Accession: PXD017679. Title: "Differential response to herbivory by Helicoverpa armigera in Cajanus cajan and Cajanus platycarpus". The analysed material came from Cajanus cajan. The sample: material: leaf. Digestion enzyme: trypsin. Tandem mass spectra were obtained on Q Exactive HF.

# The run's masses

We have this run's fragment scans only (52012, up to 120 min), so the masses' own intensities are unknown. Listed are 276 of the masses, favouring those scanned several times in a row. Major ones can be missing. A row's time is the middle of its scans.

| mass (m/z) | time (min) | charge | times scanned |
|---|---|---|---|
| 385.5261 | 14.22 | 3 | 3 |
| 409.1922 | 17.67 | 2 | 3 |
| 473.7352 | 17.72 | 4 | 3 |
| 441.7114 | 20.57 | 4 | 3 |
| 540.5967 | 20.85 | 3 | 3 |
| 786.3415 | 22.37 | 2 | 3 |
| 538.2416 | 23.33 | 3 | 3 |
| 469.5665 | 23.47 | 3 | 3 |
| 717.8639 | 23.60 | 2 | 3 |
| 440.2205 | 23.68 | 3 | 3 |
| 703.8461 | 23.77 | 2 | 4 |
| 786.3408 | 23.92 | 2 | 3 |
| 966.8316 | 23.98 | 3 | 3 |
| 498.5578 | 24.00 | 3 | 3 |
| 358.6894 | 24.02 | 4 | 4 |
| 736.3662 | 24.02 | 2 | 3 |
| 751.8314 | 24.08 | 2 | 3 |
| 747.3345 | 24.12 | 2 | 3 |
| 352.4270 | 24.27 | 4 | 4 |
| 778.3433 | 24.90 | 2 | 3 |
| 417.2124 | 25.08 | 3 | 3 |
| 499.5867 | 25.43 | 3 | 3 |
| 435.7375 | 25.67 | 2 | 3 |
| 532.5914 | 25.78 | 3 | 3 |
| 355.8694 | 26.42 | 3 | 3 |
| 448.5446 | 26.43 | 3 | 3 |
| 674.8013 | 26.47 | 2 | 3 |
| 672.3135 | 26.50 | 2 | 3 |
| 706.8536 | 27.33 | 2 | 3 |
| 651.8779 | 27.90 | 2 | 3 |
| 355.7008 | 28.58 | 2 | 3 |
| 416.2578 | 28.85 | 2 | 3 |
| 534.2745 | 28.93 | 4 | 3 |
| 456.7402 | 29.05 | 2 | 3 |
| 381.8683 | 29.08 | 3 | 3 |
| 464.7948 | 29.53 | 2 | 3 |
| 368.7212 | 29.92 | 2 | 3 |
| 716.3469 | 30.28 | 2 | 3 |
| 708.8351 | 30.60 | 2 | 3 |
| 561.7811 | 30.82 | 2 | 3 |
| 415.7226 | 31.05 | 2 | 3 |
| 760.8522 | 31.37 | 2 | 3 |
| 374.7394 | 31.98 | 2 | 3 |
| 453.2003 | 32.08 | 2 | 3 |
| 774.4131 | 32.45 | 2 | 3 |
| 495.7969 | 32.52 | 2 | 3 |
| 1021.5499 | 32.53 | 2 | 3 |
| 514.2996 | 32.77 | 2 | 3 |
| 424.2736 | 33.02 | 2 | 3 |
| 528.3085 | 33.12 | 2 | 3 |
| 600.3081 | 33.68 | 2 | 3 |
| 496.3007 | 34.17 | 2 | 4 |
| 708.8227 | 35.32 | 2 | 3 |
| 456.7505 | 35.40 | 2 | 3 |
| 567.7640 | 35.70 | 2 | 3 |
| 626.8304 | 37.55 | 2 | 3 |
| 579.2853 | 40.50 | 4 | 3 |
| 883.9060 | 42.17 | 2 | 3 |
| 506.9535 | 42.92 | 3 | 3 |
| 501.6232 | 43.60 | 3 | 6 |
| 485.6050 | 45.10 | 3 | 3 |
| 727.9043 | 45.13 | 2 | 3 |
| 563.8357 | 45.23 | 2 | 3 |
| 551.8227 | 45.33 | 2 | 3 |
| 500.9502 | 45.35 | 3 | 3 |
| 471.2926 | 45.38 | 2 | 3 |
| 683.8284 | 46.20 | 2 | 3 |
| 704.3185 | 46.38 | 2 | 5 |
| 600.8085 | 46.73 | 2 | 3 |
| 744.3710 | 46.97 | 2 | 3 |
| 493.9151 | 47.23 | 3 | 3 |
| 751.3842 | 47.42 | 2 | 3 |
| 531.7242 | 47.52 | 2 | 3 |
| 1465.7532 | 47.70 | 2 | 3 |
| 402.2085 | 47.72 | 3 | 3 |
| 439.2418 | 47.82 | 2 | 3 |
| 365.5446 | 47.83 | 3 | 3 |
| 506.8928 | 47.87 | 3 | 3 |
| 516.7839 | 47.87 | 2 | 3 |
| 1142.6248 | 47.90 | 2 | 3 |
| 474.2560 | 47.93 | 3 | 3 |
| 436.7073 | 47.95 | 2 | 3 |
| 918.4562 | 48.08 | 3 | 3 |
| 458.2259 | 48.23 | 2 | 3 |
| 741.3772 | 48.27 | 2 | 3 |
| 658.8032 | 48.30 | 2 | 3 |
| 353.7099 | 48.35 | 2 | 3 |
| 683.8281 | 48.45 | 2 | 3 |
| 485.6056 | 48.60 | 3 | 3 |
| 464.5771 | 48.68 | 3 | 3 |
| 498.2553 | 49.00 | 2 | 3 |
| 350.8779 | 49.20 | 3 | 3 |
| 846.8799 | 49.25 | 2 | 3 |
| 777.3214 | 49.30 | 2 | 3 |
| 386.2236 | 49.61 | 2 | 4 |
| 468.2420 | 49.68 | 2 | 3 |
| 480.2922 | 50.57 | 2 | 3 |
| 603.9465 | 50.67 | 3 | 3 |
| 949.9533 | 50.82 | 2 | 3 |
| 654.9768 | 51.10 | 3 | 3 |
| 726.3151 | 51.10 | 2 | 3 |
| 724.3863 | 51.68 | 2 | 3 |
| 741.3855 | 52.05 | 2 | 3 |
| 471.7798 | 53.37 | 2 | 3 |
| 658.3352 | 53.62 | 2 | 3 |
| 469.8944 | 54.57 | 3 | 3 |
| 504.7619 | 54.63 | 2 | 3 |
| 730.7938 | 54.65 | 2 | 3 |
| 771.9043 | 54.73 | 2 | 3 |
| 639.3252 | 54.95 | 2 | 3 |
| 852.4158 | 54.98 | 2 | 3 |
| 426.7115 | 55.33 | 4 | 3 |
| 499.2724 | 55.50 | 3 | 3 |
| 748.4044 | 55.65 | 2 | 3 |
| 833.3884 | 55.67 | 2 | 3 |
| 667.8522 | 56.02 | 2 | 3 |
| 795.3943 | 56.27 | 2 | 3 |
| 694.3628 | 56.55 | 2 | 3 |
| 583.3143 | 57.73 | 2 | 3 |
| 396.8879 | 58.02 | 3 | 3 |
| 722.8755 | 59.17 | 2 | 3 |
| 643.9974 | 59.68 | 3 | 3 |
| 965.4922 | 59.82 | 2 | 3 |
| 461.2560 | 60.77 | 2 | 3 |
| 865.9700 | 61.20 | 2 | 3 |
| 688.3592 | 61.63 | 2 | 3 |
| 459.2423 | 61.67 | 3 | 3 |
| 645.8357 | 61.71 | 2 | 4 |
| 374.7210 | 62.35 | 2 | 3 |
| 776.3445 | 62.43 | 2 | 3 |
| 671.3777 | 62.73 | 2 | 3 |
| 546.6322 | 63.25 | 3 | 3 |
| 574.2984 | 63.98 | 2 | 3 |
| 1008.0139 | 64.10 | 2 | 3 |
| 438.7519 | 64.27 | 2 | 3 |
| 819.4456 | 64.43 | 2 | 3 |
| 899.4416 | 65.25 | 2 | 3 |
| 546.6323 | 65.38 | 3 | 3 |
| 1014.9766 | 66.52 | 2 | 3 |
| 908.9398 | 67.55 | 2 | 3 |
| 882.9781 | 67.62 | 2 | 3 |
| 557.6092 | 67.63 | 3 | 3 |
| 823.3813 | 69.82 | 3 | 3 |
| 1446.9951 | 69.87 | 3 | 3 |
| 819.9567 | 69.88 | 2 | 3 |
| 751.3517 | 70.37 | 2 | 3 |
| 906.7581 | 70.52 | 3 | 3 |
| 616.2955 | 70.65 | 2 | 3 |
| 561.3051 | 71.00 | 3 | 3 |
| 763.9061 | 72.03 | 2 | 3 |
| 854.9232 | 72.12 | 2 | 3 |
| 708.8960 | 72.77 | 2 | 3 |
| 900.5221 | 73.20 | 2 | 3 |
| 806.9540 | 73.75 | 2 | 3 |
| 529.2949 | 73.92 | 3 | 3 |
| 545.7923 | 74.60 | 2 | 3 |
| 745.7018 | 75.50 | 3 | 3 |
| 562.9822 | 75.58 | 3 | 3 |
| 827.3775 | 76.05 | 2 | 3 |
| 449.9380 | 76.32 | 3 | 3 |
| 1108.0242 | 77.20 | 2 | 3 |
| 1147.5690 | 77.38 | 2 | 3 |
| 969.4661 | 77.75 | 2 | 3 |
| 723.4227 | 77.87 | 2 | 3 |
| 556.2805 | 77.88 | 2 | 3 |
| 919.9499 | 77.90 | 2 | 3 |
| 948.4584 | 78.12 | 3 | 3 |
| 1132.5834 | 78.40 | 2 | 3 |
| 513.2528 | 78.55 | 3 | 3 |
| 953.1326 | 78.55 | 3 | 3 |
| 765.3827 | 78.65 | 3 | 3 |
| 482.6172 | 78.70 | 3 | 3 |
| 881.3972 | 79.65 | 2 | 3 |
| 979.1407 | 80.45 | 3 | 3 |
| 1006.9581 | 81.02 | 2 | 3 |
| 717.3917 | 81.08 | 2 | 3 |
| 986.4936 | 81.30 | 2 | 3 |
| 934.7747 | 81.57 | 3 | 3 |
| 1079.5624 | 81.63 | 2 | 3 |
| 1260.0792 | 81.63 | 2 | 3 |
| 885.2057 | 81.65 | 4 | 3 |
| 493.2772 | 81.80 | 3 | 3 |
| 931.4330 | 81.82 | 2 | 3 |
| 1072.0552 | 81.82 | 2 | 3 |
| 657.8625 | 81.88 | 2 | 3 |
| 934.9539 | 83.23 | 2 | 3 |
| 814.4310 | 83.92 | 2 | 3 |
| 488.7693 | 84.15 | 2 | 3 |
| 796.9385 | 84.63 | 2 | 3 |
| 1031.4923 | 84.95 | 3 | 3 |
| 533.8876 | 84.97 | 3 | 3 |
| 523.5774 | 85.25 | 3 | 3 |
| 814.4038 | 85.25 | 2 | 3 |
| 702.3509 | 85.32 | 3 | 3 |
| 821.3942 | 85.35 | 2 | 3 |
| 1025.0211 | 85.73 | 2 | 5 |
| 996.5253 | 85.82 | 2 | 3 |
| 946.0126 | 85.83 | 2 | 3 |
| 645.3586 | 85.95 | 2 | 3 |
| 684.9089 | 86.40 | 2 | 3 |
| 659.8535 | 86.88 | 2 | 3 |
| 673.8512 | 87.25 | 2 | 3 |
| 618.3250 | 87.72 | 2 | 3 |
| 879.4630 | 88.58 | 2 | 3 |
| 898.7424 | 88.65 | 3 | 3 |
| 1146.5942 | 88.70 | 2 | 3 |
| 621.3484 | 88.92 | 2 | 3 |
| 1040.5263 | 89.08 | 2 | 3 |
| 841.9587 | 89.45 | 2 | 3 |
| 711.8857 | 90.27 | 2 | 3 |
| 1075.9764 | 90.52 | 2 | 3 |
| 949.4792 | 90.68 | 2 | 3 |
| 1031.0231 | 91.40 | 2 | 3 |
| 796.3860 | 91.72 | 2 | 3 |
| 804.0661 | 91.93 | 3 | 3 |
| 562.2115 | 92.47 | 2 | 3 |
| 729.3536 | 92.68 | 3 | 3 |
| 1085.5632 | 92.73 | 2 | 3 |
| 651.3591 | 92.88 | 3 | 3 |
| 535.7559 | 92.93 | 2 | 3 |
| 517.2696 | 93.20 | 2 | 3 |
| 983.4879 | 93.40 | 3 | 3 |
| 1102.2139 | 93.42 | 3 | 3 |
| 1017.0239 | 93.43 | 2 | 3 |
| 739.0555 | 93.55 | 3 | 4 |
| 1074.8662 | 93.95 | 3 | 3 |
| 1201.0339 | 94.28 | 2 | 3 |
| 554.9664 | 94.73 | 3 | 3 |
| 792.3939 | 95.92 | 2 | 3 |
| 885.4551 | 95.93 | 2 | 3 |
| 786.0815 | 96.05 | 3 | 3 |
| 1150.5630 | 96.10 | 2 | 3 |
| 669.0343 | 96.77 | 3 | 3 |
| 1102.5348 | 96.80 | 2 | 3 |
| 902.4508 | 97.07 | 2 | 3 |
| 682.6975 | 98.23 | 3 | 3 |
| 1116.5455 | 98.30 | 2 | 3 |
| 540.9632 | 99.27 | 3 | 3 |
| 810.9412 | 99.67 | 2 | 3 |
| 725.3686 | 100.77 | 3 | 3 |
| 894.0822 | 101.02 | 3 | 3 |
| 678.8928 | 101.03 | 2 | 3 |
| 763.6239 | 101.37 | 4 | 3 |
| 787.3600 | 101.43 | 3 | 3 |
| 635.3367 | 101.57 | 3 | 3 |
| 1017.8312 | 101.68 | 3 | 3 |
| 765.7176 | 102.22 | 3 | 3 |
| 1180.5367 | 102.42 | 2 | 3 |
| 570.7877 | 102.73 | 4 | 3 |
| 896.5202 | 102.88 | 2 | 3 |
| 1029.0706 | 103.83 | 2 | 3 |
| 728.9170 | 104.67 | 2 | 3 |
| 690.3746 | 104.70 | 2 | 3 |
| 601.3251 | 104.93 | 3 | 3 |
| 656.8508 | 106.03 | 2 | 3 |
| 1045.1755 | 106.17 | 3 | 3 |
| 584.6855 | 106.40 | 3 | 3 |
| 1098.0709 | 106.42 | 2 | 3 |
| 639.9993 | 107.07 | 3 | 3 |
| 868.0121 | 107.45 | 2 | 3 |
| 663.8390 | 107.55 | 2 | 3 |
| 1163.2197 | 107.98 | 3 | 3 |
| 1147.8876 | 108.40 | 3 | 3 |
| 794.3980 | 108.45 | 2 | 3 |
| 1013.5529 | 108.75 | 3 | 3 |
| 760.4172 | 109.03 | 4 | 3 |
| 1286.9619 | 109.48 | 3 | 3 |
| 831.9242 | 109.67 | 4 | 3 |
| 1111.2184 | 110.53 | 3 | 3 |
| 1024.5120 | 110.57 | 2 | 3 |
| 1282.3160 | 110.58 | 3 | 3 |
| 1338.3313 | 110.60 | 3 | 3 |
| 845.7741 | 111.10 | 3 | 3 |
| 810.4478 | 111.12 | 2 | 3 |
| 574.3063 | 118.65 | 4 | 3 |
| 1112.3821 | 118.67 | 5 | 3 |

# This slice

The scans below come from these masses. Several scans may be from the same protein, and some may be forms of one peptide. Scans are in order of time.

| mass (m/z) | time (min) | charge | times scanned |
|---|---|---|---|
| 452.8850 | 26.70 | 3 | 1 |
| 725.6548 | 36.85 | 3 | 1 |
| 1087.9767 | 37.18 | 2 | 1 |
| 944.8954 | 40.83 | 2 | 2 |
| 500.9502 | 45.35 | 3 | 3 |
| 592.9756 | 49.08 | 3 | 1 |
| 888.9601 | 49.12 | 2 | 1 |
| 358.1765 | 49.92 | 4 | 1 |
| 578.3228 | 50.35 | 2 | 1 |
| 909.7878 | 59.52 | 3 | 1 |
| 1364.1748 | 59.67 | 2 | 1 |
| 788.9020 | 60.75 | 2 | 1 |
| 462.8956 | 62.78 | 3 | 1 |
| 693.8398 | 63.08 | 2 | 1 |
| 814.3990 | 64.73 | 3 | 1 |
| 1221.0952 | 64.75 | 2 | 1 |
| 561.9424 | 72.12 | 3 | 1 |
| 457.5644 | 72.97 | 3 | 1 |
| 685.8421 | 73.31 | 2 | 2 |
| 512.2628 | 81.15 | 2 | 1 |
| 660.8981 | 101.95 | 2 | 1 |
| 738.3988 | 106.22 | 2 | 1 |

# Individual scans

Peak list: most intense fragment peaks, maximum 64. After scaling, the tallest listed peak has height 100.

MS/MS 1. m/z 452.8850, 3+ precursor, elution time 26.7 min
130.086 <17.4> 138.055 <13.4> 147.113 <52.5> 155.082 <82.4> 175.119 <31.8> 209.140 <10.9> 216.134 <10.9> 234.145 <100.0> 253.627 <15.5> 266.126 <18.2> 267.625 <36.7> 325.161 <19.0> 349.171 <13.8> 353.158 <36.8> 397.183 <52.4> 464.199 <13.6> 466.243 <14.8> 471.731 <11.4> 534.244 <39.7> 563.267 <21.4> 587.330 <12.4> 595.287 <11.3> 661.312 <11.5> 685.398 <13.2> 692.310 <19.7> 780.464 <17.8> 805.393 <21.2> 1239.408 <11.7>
Ions assigned: 234.15 y2, 147.11 y1, 397.18 b5-H2O, 534.24 b6-H2O, 353.16 internal SGAH, 267.63 b6-H2O++, 563.27 y5, 805.39 y7, 692.31 y6, 266.13 internal GAH, 130.09 y1-NH3, 349.17 y3, 464.20 y4, 471.73 y8++, 216.13 y2-H2O
Proposed peptide: QASGAHIEVDDSK (confident, 99%)
From: KH domain-containing protein At4g18375 family (KK1_037543, A0A151RF48)

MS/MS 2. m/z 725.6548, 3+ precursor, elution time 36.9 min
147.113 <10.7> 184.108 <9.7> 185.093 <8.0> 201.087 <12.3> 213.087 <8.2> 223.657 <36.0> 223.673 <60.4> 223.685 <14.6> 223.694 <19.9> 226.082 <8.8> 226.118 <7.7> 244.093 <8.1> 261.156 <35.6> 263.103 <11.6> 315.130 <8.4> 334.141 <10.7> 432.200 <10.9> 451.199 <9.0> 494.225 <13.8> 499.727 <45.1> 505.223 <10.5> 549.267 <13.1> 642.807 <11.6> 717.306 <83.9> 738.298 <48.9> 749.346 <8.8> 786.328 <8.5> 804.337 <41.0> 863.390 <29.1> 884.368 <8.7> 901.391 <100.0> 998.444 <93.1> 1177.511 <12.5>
Ions assigned: 901.39 y8, 998.44 y9, 717.31 y6, 499.73 y9++, 804.34 y7, 261.16 y2, 863.39 b8, 494.23 internal PPSPD, 549.27 b5, 1177.51 b11, 201.09 internal AE, 263.10 internal FD, 432.20 b8++, 147.11 y1, 334.14 internal FDA, 505.22 y4, 451.20 y8++, 749.35 b7, 226.08 internal EN-H2O, 884.37 y8-NH3, 786.33 y7-H2O, 315.13 internal AEN, 213.09 internal PD, 244.09 internal EN, 185.09 internal PS
Proposed peptide: ASKFDAENAENPPSPDEDNK (confident, 99%)
From: Superoxide dismutase (KK1_023133, A0A151T157)

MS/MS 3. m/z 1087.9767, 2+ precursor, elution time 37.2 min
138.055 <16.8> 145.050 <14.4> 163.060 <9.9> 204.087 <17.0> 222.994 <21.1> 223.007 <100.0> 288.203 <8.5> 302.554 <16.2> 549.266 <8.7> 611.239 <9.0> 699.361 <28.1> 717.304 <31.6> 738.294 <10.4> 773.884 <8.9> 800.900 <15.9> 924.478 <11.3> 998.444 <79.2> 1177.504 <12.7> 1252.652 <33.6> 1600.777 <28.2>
The same neutral mass as scan 2, at another charge and at about the same time. Recurring here: scan 2's b5, b11, y6 and y9.
Ions assigned: 998.44 y9, 717.30 y6, 1177.50 b11, 549.27 b5
Proposed peptide: ASKFDAENAENPPSPDEDNK (possible, 60%)
From: Superoxide dismutase (KK1_023133, A0A151T157), if the peptide is right

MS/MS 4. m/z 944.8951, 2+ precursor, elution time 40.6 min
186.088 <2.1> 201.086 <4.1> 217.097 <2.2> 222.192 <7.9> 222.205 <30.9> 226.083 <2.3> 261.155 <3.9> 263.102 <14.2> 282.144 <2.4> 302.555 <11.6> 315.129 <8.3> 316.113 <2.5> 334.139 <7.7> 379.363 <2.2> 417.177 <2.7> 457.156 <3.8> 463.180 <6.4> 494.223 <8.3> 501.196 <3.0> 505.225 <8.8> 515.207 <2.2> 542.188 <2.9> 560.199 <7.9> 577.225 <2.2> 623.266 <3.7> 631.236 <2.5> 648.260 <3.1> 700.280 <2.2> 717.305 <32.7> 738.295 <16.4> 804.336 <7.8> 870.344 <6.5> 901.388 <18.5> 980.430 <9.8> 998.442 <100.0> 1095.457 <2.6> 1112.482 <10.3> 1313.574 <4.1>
Relative to scan 2, the neutral mass is about 286.17 Da lighter. The peaks in common include that scan's y2, y4, y6, y7, y8 and y9. Shifted by that mass: that scan's b5 to 263.10 (b2 here), b7 to 463.18 (b4 here), b8 to 577.23 (b5 here).
Ions assigned: 998.44 y9, 717.31 y6, 901.39 y8, 263.10 b2, 1112.48 y10, 980.43 y9-H2O, 505.23 y4, 494.22 internal PPSPD, 315.13 internal AEN, 560.20 b5-NH3, 804.34 y7, 334.14 b3, 463.18 b4, 201.09 internal AE, 261.16 y2, 457.16 internal PDED, 623.27 internal PPSPDE, 648.26 b6, 1095.46 y10-NH3, 316.11 internal DAE, 631.24 b6-NH3, 282.14 internal PPS, 577.23 b5, 700.28 y6-NH3, 186.09 internal NA
Proposed peptide: FDAENAENPPSPDEDNK (confident, 99%)
From: Superoxide dismutase (KK1_023133, A0A151T157)

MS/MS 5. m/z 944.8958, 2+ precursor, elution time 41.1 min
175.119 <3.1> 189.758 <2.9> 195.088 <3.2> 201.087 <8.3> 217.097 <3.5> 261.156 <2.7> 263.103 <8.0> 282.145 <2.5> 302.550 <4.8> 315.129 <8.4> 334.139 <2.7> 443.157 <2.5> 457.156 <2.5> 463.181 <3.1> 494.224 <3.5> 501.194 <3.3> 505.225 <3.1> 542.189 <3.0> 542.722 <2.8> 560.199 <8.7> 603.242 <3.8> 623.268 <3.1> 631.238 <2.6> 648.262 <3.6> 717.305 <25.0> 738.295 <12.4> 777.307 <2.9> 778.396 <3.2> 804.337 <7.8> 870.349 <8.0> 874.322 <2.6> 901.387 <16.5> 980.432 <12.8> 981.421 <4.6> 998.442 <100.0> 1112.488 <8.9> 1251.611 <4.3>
The same precursor as scan 4. Shared peaks include scan 4's b6, y2, y4, y6, y7, y8, y9 and y10.
Ions assigned: 998.44 y9, 717.31 y6, 901.39 y8, 980.43 y9-H2O, 1112.49 y10, 560.20 b5-NH3, 315.13 internal AEN, 201.09 internal AE, 263.10 b2, 804.34 y7, 981.42 y9-NH3, 648.26 b6, 494.22 internal PPSPD, 505.23 y4, 463.18 b4, 623.27 internal PPSPDE, 777.31 b7, 334.14 b3, 261.16 y2, 631.24 b6-NH3, 874.32 b8-NH3, 282.15 internal PPS, 457.16 internal PDED
Proposed peptide: FDAENAENPPSPDEDNK (confident, 99%)
From: Superoxide dismutase (KK1_023133, A0A151T157)

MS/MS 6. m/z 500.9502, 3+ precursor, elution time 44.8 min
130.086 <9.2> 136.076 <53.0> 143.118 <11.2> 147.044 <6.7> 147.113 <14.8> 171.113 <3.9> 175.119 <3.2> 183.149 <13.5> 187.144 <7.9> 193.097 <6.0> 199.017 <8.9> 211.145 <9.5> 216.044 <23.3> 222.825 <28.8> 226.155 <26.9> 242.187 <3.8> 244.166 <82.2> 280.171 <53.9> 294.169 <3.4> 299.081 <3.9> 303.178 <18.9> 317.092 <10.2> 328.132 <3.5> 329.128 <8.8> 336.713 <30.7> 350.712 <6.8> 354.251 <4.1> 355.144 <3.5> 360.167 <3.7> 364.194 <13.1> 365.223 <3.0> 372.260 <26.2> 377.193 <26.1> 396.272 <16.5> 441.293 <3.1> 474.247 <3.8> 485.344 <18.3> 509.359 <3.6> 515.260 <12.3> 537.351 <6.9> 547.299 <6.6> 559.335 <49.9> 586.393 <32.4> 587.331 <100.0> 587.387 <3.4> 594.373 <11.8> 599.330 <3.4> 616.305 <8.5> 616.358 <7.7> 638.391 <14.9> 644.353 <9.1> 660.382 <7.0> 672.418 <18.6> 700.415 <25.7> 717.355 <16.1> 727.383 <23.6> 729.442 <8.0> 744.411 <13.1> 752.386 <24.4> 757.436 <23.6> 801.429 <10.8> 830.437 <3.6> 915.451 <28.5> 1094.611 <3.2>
Ions assigned: none
Proposed peptide: none found
A peptide near this m/z would explain some peaks: YGRPLLGC[Carbamidomethyl]TIKPK (3+), giving 147.11 y1, 244.17 y2, 372.26 y3, 377.19 b3, 474.25 b4, 485.34 y4, 586.39 y5, 587.33 b5, 700.42 b6, 757.44 b7

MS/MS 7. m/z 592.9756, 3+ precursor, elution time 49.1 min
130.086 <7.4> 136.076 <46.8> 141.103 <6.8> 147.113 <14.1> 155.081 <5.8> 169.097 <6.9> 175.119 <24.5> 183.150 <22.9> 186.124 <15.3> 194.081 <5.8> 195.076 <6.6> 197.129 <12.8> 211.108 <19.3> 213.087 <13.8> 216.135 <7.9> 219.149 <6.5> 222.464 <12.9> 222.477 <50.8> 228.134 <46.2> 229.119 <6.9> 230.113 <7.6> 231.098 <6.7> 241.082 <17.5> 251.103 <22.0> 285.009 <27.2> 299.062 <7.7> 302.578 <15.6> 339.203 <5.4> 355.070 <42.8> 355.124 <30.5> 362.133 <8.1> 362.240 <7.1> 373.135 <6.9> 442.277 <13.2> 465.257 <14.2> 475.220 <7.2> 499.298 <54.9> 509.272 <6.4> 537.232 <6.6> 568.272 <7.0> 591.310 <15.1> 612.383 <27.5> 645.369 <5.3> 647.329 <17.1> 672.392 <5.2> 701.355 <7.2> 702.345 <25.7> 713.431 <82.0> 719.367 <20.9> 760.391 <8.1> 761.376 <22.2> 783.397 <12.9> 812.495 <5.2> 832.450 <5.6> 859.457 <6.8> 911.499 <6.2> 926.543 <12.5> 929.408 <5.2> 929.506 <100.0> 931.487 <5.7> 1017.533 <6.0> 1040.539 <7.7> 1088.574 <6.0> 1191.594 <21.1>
Ions assigned: 929.51 y8, 136.08 immonium Y, 228.13 b2, 702.35 b6-H2O, 719.37 y6, 211.11 b2-NH3, 591.31 y5, 465.26 y8++, 147.11 y1, 1040.54 b9-H2O, 130.09 y1-NH3, 701.36 y6-H2O, 362.24 y3, 568.27 internal PIQND, 911.50 y8-H2O, 832.45 y7, 339.20 internal QPI
Proposed peptide: VQIDYTQPIQNDSKK (confident, 99%)
From: beta-aspartyl-peptidase (KK1_002972, A0A151SPL9)

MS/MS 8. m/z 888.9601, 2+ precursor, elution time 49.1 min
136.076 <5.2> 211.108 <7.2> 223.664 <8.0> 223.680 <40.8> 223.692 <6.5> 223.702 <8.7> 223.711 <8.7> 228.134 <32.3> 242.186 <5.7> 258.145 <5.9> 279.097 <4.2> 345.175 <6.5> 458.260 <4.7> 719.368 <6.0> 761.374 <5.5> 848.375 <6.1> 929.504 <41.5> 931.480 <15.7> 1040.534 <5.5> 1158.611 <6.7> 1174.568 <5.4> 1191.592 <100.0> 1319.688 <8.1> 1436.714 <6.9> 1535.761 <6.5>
Same neutral mass as scan 7, at another charge and at about the same time. Recurring here: scan 7's b2, y6 and y8.
Ions assigned: 929.50 y8, 228.13 b2, 211.11 b2-NH3, 1158.61 y10, 719.37 y6, 1040.53 b9-H2O, 136.08 immonium Y
Proposed peptide: VQIDYTQPIQNDSKK (probable, 90%)
From: beta-aspartyl-peptidase (KK1_002972, A0A151SPL9)
Likely also present: IKTDKPYGINGGMNLR (2+), giving 242.19 b2, 458.26 b4, 761.37 y7, 931.48 y9, 1191.59 y11, 1319.69 y12, 1535.76 y14

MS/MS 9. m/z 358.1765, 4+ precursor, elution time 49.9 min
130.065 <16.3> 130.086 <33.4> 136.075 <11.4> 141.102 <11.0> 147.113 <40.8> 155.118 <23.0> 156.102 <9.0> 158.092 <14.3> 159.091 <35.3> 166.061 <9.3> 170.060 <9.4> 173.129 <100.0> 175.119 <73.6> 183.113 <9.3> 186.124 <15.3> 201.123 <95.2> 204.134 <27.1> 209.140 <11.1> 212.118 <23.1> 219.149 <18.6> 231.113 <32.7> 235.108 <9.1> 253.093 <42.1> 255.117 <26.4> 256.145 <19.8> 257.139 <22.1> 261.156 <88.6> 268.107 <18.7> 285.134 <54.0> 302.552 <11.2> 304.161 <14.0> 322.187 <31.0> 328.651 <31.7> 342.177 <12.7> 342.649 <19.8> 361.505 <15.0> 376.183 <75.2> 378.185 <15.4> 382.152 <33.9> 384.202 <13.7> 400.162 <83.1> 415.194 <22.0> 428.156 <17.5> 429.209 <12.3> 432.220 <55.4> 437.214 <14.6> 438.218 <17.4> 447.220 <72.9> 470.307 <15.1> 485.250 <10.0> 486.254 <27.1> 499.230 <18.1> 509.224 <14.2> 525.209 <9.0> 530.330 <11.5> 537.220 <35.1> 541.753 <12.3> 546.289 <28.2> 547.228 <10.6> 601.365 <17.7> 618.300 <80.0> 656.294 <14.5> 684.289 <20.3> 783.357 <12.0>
Ions assigned: none
Proposed peptide: no peptide assigned

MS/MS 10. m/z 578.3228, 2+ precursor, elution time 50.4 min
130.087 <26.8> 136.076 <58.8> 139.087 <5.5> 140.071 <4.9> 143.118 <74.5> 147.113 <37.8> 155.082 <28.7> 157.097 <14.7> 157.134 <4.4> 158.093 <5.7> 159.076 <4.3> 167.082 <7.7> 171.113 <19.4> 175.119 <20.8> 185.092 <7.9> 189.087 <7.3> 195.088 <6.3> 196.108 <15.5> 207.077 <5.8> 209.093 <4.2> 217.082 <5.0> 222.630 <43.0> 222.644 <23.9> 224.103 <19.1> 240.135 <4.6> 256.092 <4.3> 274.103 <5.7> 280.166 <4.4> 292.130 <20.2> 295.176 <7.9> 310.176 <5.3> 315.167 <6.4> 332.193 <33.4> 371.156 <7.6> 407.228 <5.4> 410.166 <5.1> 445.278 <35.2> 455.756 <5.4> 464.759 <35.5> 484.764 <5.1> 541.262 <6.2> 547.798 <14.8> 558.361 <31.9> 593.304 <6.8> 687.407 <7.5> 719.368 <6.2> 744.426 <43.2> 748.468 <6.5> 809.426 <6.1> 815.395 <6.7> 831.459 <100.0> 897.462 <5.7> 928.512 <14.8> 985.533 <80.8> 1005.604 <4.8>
Ions assigned: 831.46 y8, 985.53 y10, 143.12 a2, 744.43 y7, 147.11 y1, 464.76 y9++, 445.28 y4, 332.19 y3, 558.36 y5, 155.08 internal GP, 130.09 y1-NH3, 171.11 b2, 928.51 y9, 157.10 internal VG, 185.09 internal PS, 167.08 internal PS-H2O, 371.16 internal PSGE, 687.41 y6, 315.17 y3-NH3, 274.10 internal SGE, 455.76 y9-H2O++, 407.23 y8-H2O++, 256.09 internal SGE-H2O
Proposed peptide: AVGPSGEILNAK (confident, 99%)
From: Phenylalanine ammonia-lyase (KK1_013308, A0A151TIW6)

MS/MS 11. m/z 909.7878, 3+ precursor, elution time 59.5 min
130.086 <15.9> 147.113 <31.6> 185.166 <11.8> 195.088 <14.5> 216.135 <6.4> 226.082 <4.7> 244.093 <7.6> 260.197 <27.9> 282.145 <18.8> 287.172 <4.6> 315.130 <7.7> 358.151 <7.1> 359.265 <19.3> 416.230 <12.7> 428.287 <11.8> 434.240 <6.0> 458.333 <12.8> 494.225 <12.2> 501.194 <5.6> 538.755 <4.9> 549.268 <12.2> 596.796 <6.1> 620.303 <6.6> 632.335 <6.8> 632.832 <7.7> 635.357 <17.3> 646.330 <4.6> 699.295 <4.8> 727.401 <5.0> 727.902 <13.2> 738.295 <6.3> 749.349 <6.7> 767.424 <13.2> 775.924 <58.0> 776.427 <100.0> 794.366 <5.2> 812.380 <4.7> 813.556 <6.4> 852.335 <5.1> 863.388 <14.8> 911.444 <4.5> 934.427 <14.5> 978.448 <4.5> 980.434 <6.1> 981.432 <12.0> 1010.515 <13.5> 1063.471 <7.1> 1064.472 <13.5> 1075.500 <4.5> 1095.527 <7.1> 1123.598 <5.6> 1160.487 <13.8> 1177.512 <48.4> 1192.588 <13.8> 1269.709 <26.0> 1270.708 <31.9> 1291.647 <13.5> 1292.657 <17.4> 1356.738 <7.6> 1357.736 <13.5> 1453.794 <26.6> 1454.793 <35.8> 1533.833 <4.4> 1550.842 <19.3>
Against scan 2, this peptide measures about 552.40 Da heavier. Recurring here: scan 2's b5, b7, b8, b11 and y1. Shifted by that mass, divided by the ion's charge: that scan's y2 to 813.56 (y7 here), y6 to 1269.71 (y11 here), y7 to 1356.74 (y12 here), y8 to 1453.79 (y13 here), y8++ to 727.40 (y13++ here).
Ions assigned: 776.43 y14++ isotope, 775.92 y14++, 1177.51 b11, 1454.79 y13 isotope, 1270.71 y11 isotope, 147.11 y1, 260.20 y2, 1453.79 y13, 1269.71 y11, 359.27 y3, 1550.84 y14, 282.15 internal PPS, 635.36 y11++, 130.09 y1-NH3, 863.39 b8, 934.43 b9, 1160.49 b11-NH3, 458.33 y4, 416.23 b4-H2O, 549.27 b5, 494.23 internal PPSPD, 315.13 internal AEN, 244.09 internal EN, 1356.74 y12, 1063.47 b10, 749.35 b7, 620.30 b6, 813.56 y7, 216.14 internal SK, 434.24 b4, 727.40 y13++, 699.30 internal PDEDNK, 226.08 internal EN-H2O, 287.17 b3
Proposed peptide: ASKFDAENAENPPSPDEDNKLVVIK (confident, 99%)
From: Superoxide dismutase (KK1_023133, A0A151T157)

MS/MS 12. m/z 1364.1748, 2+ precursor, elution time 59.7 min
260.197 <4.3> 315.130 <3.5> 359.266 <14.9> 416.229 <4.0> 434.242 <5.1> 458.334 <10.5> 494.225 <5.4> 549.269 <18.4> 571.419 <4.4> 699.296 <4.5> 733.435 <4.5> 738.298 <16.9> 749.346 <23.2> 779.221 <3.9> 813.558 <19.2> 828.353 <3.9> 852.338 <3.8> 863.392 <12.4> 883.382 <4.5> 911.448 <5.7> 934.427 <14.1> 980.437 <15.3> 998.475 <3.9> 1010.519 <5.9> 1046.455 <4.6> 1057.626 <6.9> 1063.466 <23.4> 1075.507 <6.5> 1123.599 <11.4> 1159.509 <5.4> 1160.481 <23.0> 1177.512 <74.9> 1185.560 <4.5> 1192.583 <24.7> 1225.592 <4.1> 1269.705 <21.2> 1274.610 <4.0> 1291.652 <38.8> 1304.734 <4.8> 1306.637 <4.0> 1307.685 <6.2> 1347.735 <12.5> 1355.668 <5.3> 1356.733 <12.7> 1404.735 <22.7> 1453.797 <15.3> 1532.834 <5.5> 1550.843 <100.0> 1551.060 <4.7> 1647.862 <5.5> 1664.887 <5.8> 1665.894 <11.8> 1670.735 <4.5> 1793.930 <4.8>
The same neutral mass as scan 11, in a different charge state and at about the same time. The peaks in common include that scan's y2, y3, y4, y7, y11, y12, y13 and y14.
Ions assigned: 1550.84 y14, 1177.51 b11, 1063.47 b10, 749.35 b7, 1160.48 b11-NH3, 1269.71 y11, 813.56 y7, 549.27 b5, 1453.80 y13, 359.27 y3, 934.43 b9, 1356.73 y12, 863.39 b8, 458.33 y4, 1057.63 y9, 1664.89 y15, 1647.86 y15-NH3, 1532.83 y14-H2O, 494.23 internal PPSPD, 1159.51 b11-H2O, 1355.67 p-NH3++, 434.24 b4, 1793.93 y16, 1670.74 b16, 699.30 internal PDEDNK, 571.42 y5, 260.20 y2, 416.23 b4-H2O, 315.13 internal AEN
Proposed peptide: ASKFDAENAENPPSPDEDNKLVVIK (confident, 99%)
From: Superoxide dismutase (KK1_023133, A0A151T157)

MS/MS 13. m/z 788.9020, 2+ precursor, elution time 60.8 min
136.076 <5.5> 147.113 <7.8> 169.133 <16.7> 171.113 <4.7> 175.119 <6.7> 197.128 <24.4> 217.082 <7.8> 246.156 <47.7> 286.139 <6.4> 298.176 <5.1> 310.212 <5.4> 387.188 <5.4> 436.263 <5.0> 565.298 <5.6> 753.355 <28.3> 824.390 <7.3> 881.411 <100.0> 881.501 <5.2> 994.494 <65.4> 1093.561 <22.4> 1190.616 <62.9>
Ions assigned: 881.41 y9, 994.49 y10, 1190.62 y12, 246.16 y2, 753.36 y7, 197.13 internal PV, 1093.56 y11, 169.13 internal PV-CO, 217.08 internal DT, 824.39 y8, 175.12 y1, 286.14 b3, 565.30 b6-H2O, 136.08 immonium Y, 310.21 internal PVI, 387.19 b4, 298.18 internal TPV, 171.11 b2
Proposed peptide: IGDTPVIGAGTYADAR (confident, 99%)
From: beta-aspartyl-peptidase (KK1_002972, A0A151SPL9)

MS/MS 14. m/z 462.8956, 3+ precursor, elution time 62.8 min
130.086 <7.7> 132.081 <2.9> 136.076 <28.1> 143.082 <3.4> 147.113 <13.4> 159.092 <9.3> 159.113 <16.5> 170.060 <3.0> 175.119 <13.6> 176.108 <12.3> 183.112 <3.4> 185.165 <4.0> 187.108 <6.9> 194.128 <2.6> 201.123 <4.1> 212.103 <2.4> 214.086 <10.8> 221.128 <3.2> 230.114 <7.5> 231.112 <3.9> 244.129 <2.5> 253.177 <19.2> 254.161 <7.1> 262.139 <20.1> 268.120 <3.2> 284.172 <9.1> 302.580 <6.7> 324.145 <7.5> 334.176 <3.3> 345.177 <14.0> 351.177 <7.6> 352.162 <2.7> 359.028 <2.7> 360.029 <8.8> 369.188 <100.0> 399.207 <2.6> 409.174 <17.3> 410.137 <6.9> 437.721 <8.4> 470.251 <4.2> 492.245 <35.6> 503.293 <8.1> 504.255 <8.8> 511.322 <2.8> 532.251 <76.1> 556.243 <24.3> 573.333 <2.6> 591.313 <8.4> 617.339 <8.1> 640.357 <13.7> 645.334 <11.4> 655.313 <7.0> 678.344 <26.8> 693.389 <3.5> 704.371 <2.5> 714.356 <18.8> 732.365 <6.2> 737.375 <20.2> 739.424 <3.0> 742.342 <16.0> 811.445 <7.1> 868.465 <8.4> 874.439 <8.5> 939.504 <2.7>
Ions assigned: 369.19 b3, 532.25 b4, 492.25 y4-CH4SO, 136.08 immonium Y, 678.34 y6-CH4SO, 556.24 y4, 262.14 y2, 714.36 b6-H2O, 409.17 y3, 159.11 internal SV-CO, 742.34 y6, 345.18 y3-CH4SO, 147.11 y1, 645.33 b5, 504.26 a4, 591.31 y5-CH4SO, 617.34 a5, 130.09 y1-NH3, 351.18 b3-H2O, 254.16 b2, 655.31 y5, 187.11 internal SV, 410.14 internal FM[Oxidation]D, 732.37 b6, 201.12 internal IS, 183.11 internal IS-H2O, 334.18 internal SVF, 352.16 b3-NH3, 704.37 a6, 244.13 y2-H2O
Proposed peptide: RPDYISVFM[Oxidation]DK (confident, 99%)
From: Superoxide dismutase (KK1_023133, A0A151T157)

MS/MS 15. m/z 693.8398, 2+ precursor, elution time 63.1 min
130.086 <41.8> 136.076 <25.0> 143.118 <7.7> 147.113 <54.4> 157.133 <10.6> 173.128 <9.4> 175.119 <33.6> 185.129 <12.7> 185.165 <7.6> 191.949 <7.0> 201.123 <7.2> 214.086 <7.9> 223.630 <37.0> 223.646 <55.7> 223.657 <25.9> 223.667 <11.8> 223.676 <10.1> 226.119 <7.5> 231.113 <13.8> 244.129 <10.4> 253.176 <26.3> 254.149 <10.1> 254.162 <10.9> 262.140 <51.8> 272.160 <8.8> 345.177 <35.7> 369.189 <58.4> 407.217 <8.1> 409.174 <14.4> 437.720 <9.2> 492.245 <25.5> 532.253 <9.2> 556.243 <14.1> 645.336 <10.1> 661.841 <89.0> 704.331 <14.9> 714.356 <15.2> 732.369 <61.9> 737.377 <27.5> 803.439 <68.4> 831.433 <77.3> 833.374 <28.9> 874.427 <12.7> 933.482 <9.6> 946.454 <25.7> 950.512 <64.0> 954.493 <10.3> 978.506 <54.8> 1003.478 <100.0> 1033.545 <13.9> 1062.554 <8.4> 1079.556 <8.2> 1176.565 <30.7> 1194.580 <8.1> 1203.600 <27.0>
Same neutral mass as scan 14, in a different charge state and at about the same time. Shared peaks include scan 14's b3, b4, b5, b6, y1, y2, y3 and y4.
Ions assigned: 661.84 p-CH4SO++, 831.43 b7, 803.44 a7, 950.51 a8, 732.37 b6, 369.19 b3, 978.51 b8, 147.11 y1, 262.14 y2, 130.09 y1-NH3, 345.18 y3-CH4SO, 1176.57 b10-CH4SO, 492.25 y4-CH4SO, 136.08 immonium Y, 714.36 b6-H2O, 409.17 y3, 556.24 y4, 254.16 b2, 244.13 y2-H2O, 954.49 y8-CH4SO, 645.34 b5, 532.25 b4, 407.22 b7-H2O++
Proposed peptide: RPDYISVFM[Oxidation]DK (confident, 99%)
From: Superoxide dismutase (KK1_023133, A0A151T157)

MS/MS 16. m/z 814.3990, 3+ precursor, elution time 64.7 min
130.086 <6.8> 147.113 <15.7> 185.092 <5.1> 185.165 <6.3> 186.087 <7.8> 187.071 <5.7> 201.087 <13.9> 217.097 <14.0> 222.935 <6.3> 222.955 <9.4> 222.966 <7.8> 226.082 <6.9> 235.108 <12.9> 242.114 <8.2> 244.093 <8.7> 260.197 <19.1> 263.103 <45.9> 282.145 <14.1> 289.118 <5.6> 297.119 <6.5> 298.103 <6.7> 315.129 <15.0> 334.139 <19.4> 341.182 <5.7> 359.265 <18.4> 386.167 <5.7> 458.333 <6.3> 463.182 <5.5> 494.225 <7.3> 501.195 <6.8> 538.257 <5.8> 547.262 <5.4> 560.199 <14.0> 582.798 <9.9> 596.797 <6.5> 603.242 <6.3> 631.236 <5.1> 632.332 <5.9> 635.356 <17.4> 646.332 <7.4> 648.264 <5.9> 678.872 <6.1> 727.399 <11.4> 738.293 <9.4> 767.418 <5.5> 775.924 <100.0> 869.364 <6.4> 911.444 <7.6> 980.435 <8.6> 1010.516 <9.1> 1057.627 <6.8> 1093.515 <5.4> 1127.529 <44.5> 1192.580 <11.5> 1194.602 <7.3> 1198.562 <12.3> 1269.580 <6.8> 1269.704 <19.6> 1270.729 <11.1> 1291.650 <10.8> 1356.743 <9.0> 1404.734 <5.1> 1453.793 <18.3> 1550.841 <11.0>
Against scan 12, this peptide measures about 286.16 Da lighter. The peaks in common include scan 12's y2, y3, y4, y9, y11, y12, y13 and y14. Moved by the same mass: scan 12's b5 to 263.10 (b2 here), b7 to 463.18 (b4 here), b9 to 648.26 (b6 here).
Ions assigned: 775.92 y14++, 263.10 b2, 1269.70 y11, 334.14 b3, 260.20 y2, 359.27 y3, 1453.79 y13, 635.36 y11++, 147.11 y1, 315.13 internal AEN, 282.15 internal PPS, 560.20 b5-NH3, 201.09 internal AE, 235.11 a2, 727.40 y13++, 1550.84 y14, 1356.74 y12, 244.09 internal EN, 186.09 internal NA, 494.23 internal PPSPD, 226.08 internal EN-H2O, 1057.63 y9, 130.09 y1-NH3, 297.12 internal AEN-H2O, 458.33 y4, 678.87 y12++, 648.26 b6, 386.17 internal AENA, 187.07 internal DA, 463.18 b4, 767.42 y14-NH3++, 631.24 b6-NH3, 185.09 internal PS
Proposed peptide: FDAENAENPPSPDEDNKLVVIK (confident, 99%)
From: Superoxide dismutase (KK1_023133, A0A151T157)

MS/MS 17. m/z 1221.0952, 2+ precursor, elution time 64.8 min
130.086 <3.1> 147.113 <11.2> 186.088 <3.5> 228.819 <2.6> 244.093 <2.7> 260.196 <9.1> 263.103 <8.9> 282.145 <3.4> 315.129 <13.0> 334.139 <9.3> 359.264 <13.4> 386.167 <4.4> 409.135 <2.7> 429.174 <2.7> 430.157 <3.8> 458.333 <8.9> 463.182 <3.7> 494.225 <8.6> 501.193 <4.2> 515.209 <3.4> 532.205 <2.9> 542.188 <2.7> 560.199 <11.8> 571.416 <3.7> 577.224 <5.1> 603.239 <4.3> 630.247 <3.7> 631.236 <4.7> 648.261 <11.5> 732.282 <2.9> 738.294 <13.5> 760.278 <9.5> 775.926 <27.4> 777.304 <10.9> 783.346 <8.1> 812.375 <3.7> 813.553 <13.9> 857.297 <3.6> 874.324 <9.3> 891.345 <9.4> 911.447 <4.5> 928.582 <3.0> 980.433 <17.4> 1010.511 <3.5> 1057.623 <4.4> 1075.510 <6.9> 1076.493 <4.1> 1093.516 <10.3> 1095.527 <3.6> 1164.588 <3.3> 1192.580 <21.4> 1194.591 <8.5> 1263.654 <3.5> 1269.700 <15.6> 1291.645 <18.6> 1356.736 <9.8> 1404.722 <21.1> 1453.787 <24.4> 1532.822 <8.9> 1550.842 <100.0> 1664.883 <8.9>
Same neutral mass as scan 16, in a different charge state and at about the same time. Recurring here: that scan's y3, y4, y9, y11, y12, y13, y14 and y14++.
Ions assigned: 1550.84 y14, 775.93 y14++, 1453.79 y13, 1269.70 y11, 813.55 y7, 359.26 y3, 315.13 internal AEN, 560.20 b5-NH3, 648.26 b6, 147.11 y1, 777.30 b7, 1356.74 y12, 760.28 b7-NH3, 891.35 b8, 874.32 b8-NH3, 334.14 b3, 260.20 y2, 458.33 y4, 1532.82 y14-H2O, 1664.88 y15, 263.10 b2, 494.23 internal PPSPD, 577.22 b5, 631.24 b6-NH3, 1057.62 y9, 386.17 internal AENA, 430.16 internal DAEN, 571.42 y5, 463.18 b4, 630.25 b6-H2O, 186.09 internal NA, 282.15 internal PPS, 130.09 y1-NH3, 928.58 y8, 429.17 internal NAEN, 244.09 internal EN
Proposed peptide: FDAENAENPPSPDEDNKLVVIK (confident, 99%)
From: Superoxide dismutase (KK1_023133, A0A151T157)

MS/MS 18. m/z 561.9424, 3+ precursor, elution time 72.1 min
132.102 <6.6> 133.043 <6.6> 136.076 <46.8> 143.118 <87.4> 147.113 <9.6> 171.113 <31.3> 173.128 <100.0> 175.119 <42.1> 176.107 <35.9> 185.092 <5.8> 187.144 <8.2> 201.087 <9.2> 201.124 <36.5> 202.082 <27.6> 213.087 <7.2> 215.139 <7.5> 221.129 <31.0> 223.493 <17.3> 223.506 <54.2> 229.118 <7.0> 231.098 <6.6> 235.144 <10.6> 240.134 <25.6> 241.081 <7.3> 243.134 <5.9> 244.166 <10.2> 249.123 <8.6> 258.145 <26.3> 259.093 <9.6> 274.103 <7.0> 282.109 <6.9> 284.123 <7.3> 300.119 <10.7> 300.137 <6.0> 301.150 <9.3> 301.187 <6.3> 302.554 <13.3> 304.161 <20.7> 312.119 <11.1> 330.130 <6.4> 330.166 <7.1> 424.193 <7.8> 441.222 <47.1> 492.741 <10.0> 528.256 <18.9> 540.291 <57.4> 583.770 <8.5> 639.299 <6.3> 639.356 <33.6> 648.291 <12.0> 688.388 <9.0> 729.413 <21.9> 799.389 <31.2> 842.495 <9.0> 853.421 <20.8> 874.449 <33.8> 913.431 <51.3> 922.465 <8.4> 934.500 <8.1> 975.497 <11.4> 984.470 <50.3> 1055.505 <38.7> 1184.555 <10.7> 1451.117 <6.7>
Ions assigned: 173.13 internal LS-CO, 143.12 a2, 540.29 y4, 913.43 y7, 984.47 y8, 441.22 y3, 175.12 y1, 1055.51 y9, 201.12 internal LS, 639.36 y5, 171.11 b2, 799.39 y6, 258.15 b3, 240.13 b3-H2O, 304.16 y2, 528.26 y9++, 648.29 y11-H2O++, 312.12 internal EEA-H2O, 1184.56 y10, 492.74 y8++, 259.09 internal EE, 201.09 internal EA, 583.77 y10-H2O++, 424.19 y3-NH3, 215.14 internal LE-CO, 241.08 internal EE-H2O, 330.17 internal SLE, 133.04 immonium C(cam), 231.10 internal EE-CO, 330.13 internal EEA, 243.13 internal LE
Proposed peptide: GLSLEEAANC[Carbamidomethyl]VVHER (confident, 99%)
From: beta-aspartyl-peptidase (KK1_002972, A0A151SPL9)

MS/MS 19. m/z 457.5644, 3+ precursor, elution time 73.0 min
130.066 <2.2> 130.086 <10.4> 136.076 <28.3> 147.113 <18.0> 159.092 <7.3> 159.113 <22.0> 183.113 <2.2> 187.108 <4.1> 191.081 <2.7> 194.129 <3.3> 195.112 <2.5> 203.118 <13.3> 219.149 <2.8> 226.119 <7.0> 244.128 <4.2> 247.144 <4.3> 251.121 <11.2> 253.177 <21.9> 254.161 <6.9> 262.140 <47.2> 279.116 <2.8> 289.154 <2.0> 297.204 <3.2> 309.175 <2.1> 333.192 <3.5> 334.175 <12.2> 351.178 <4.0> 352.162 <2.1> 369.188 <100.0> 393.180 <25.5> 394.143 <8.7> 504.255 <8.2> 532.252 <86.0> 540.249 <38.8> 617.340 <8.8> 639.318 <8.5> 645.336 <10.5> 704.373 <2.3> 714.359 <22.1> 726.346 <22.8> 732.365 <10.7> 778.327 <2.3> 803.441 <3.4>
Against scan 14, this peptide measures about 15.99 Da lighter. Shared peaks include scan 14's b2, b3, b4, b5, b6, y1 and y2. Shifted by that mass: that scan's y3 to 393.18, y4 to 540.25, y5 to 639.32, y6 to 726.35.
Ions assigned: 369.19 b3, 532.25 b4, 262.14 y2, 540.25 y4, 136.08 immonium Y, 393.18 y3, 726.35 y6, 714.36 b6-H2O, 159.11 internal SV-CO, 147.11 y1, 334.18 internal SVF, 251.12 internal FM-CO, 732.37 b6, 645.34 b5, 130.09 y1-NH3, 617.34 a5, 394.14 internal FMD, 639.32 y5, 504.26 a4, 254.16 b2, 247.14 internal VF, 244.13 y2-H2O, 187.11 internal SV, 351.18 b3-H2O, 279.12 internal FM, 219.15 internal VF-CO, 704.37 a6, 352.16 b3-NH3
Proposed peptide: RPDYISVFMDK (confident, 99%)
From: Superoxide dismutase (KK1_023133, A0A151T157)

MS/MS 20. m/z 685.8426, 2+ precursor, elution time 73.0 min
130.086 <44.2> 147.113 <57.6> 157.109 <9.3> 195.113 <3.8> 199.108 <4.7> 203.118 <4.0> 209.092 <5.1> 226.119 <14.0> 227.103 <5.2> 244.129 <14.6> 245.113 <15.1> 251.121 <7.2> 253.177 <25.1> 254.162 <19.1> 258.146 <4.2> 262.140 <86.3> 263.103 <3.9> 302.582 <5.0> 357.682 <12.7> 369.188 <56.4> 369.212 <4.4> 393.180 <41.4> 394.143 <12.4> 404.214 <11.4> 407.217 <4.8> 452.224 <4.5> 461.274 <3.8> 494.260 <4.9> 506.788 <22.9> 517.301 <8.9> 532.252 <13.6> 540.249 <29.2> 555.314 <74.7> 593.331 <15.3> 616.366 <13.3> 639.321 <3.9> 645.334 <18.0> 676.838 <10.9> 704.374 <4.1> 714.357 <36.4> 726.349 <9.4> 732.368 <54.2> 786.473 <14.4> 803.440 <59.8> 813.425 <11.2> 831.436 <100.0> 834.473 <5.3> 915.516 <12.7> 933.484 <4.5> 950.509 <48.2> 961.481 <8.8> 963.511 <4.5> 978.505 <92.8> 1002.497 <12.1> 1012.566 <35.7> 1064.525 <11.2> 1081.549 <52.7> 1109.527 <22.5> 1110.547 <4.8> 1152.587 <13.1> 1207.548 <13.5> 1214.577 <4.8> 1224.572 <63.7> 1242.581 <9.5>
Same neutral mass as scan 19, in a different charge state and at about the same time. Shared peaks include scan 19's b5, b6, y1, y2, y3, y4, y5 and y6.
Ions assigned: 831.44 b7, 978.51 b8, 262.14 y2, 1224.57 b10, 803.44 a7, 147.11 y1, 369.19 b3, 732.37 b6, 950.51 a8, 130.09 y1-NH3, 393.18 y3, 714.36 b6-H2O, 540.25 y4, 254.16 b2, 645.33 b5, 245.11 y2-NH3, 244.13 y2-H2O, 532.25 b4, 1207.55 b10-NH3, 357.68 b6-H2O++, 394.14 internal FMD, 1002.50 y8, 813.43 b7-H2O, 676.84 p-H2O++, 726.35 y6, 961.48 b8-NH3, 1214.58 y10, 407.22 b7-H2O++, 704.37 a6, 639.32 y5
Proposed peptide: RPDYISVFMDK (confident, 99%)
From: Superoxide dismutase (KK1_023133, A0A151T157)
Likely also present: FDPPEGIVIGAEK (2+), giving 263.10 b2, 404.21 y4, 517.30 y5, 616.37 y6, 786.47 y8, 915.52 y9, 1012.57 y10

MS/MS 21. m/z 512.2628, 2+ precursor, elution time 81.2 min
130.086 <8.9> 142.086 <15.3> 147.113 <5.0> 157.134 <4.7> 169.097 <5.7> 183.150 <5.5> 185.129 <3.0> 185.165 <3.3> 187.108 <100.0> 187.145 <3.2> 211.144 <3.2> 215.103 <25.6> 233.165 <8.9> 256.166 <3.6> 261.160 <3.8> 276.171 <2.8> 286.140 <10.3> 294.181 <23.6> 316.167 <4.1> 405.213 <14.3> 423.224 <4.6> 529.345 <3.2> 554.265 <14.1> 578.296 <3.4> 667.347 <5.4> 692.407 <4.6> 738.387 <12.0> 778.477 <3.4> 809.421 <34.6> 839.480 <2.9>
Ions assigned: 187.11 a2, 809.42 y7, 215.10 b2, 294.18 y2, 405.21 y7++, 554.27 y4, 738.39 y6, 286.14 b3, 130.09 y1-NH3, 667.35 y5, 147.11 y1, 157.13 internal AL-CO, 423.22 y3, 316.17 internal ALM, 256.17 internal AAL, 185.13 internal AL, 276.17 y2-H2O
Proposed peptide: DVAALMEFK (confident, 99%)
From: beta-aspartyl-peptidase (KK1_002972, A0A151SPL9)

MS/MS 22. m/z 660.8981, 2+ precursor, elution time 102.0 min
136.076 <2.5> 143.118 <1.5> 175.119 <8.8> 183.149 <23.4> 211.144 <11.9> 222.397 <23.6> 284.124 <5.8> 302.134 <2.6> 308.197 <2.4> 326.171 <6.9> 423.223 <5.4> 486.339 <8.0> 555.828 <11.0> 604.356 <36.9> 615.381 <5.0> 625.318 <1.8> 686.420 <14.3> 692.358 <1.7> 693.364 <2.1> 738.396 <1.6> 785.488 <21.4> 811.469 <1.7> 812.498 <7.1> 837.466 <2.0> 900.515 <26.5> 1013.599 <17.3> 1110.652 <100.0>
Ions assigned: 1110.65 y10, 604.36 y11++, 900.52 y8, 183.15 a2, 785.49 y7, 1013.60 y9, 686.42 y6, 211.14 b2, 555.83 y10++, 175.12 y1, 486.34 y4, 326.17 internal PLD, 423.22 internal PPLD, 615.38 y5, 308.20 b3, 625.32 internal PLDVAE
Proposed peptide: LPPLDVAELVVR (confident, 99%)
From: beta-aspartyl-peptidase (KK1_002972, A0A151SPL9)

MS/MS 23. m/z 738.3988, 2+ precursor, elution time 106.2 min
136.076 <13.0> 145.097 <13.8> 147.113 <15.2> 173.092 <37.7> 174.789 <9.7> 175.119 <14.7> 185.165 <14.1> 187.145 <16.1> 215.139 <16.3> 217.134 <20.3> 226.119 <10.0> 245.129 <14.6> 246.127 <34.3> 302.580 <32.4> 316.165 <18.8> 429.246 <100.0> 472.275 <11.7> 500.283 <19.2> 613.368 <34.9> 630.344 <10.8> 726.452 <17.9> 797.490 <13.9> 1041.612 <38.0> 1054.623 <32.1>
Ions assigned: 429.25 y4, 1041.61 y10, 173.09 b2, 613.37 y6, 217.13 internal PF-CO, 500.28 y5, 316.17 internal PFA, 726.45 y7, 147.11 y1, 245.13 internal PF, 797.49 y8, 145.10 a2, 226.12 internal APG
Proposed peptide: ATFDPFAILAPGQK (confident, 99%)
From: cytokinin dehydrogenase (KK1_008104, A0A151U7W7)

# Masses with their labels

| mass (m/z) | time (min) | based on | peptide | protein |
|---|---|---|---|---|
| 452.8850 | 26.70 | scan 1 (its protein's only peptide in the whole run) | QASGAHIEVDDSK | KH domain-containing protein At4g18375 family (A0A151RF48) (rests on one peptide) |
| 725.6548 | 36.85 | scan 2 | ASKFDAENAENPPSPDEDNK | Superoxide dismutase (A0A151T157) |
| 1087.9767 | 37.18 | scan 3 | ASKFDAENAENPPSPDEDNK (uncertain) | Superoxide dismutase (A0A151T157), if the peptide is right |
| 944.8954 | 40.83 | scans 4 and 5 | FDAENAENPPSPDEDNK | Superoxide dismutase (A0A151T157) |
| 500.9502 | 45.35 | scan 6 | unknown | - |
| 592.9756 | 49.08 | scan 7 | VQIDYTQPIQNDSKK | beta-aspartyl-peptidase (A0A151SPL9) |
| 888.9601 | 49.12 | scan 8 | VQIDYTQPIQNDSKK | beta-aspartyl-peptidase (A0A151SPL9) |
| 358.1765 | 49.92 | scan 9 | unknown | - |
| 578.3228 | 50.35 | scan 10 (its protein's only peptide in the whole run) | AVGPSGEILNAK | Phenylalanine ammonia-lyase (A0A151TIW6) (rests on one peptide) |
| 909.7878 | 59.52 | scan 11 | ASKFDAENAENPPSPDEDNKLVVIK | Superoxide dismutase (A0A151T157) |
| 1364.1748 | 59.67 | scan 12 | ASKFDAENAENPPSPDEDNKLVVIK | Superoxide dismutase (A0A151T157) |
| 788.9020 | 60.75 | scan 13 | IGDTPVIGAGTYADAR | beta-aspartyl-peptidase (A0A151SPL9) |
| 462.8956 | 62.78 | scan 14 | RPDYISVFM[Oxidation]DK | Superoxide dismutase (A0A151T157) |
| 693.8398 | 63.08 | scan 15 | RPDYISVFM[Oxidation]DK | Superoxide dismutase (A0A151T157) |
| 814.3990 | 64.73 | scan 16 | FDAENAENPPSPDEDNKLVVIK | Superoxide dismutase (A0A151T157) |
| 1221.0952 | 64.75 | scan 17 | FDAENAENPPSPDEDNKLVVIK | Superoxide dismutase (A0A151T157) |
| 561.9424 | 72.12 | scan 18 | GLSLEEAANC[Carbamidomethyl]VVHER | beta-aspartyl-peptidase (A0A151SPL9) |
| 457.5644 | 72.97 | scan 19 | RPDYISVFMDK | Superoxide dismutase (A0A151T157) |
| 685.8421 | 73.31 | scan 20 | RPDYISVFMDK | Superoxide dismutase (A0A151T157) |
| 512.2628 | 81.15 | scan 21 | DVAALMEFK | beta-aspartyl-peptidase (A0A151SPL9) |
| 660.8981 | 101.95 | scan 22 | LPPLDVAELVVR | beta-aspartyl-peptidase (A0A151SPL9) |
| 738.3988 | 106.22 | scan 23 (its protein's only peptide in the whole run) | ATFDPFAILAPGQK | cytokinin dehydrogenase (A0A151U7W7) (rests on one peptide) |

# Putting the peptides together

- Scans 2, 4, 5, 11, 12, 14, 15, 16, 17, 19 and 20: 5 peptides of Superoxide dismutase (KK1_023133, A0A151T157). These scans cover residues 160-184 and 218-228 of its 249 residues. Scan 3 may belong here too.
- Scans 7, 8, 13, 18, 21 and 22: 5 peptides of beta-aspartyl-peptidase (KK1_002972, A0A151SPL9). These scans cover residues 45-56, 160-174, 216-231 and 251-274 of its 322 residues.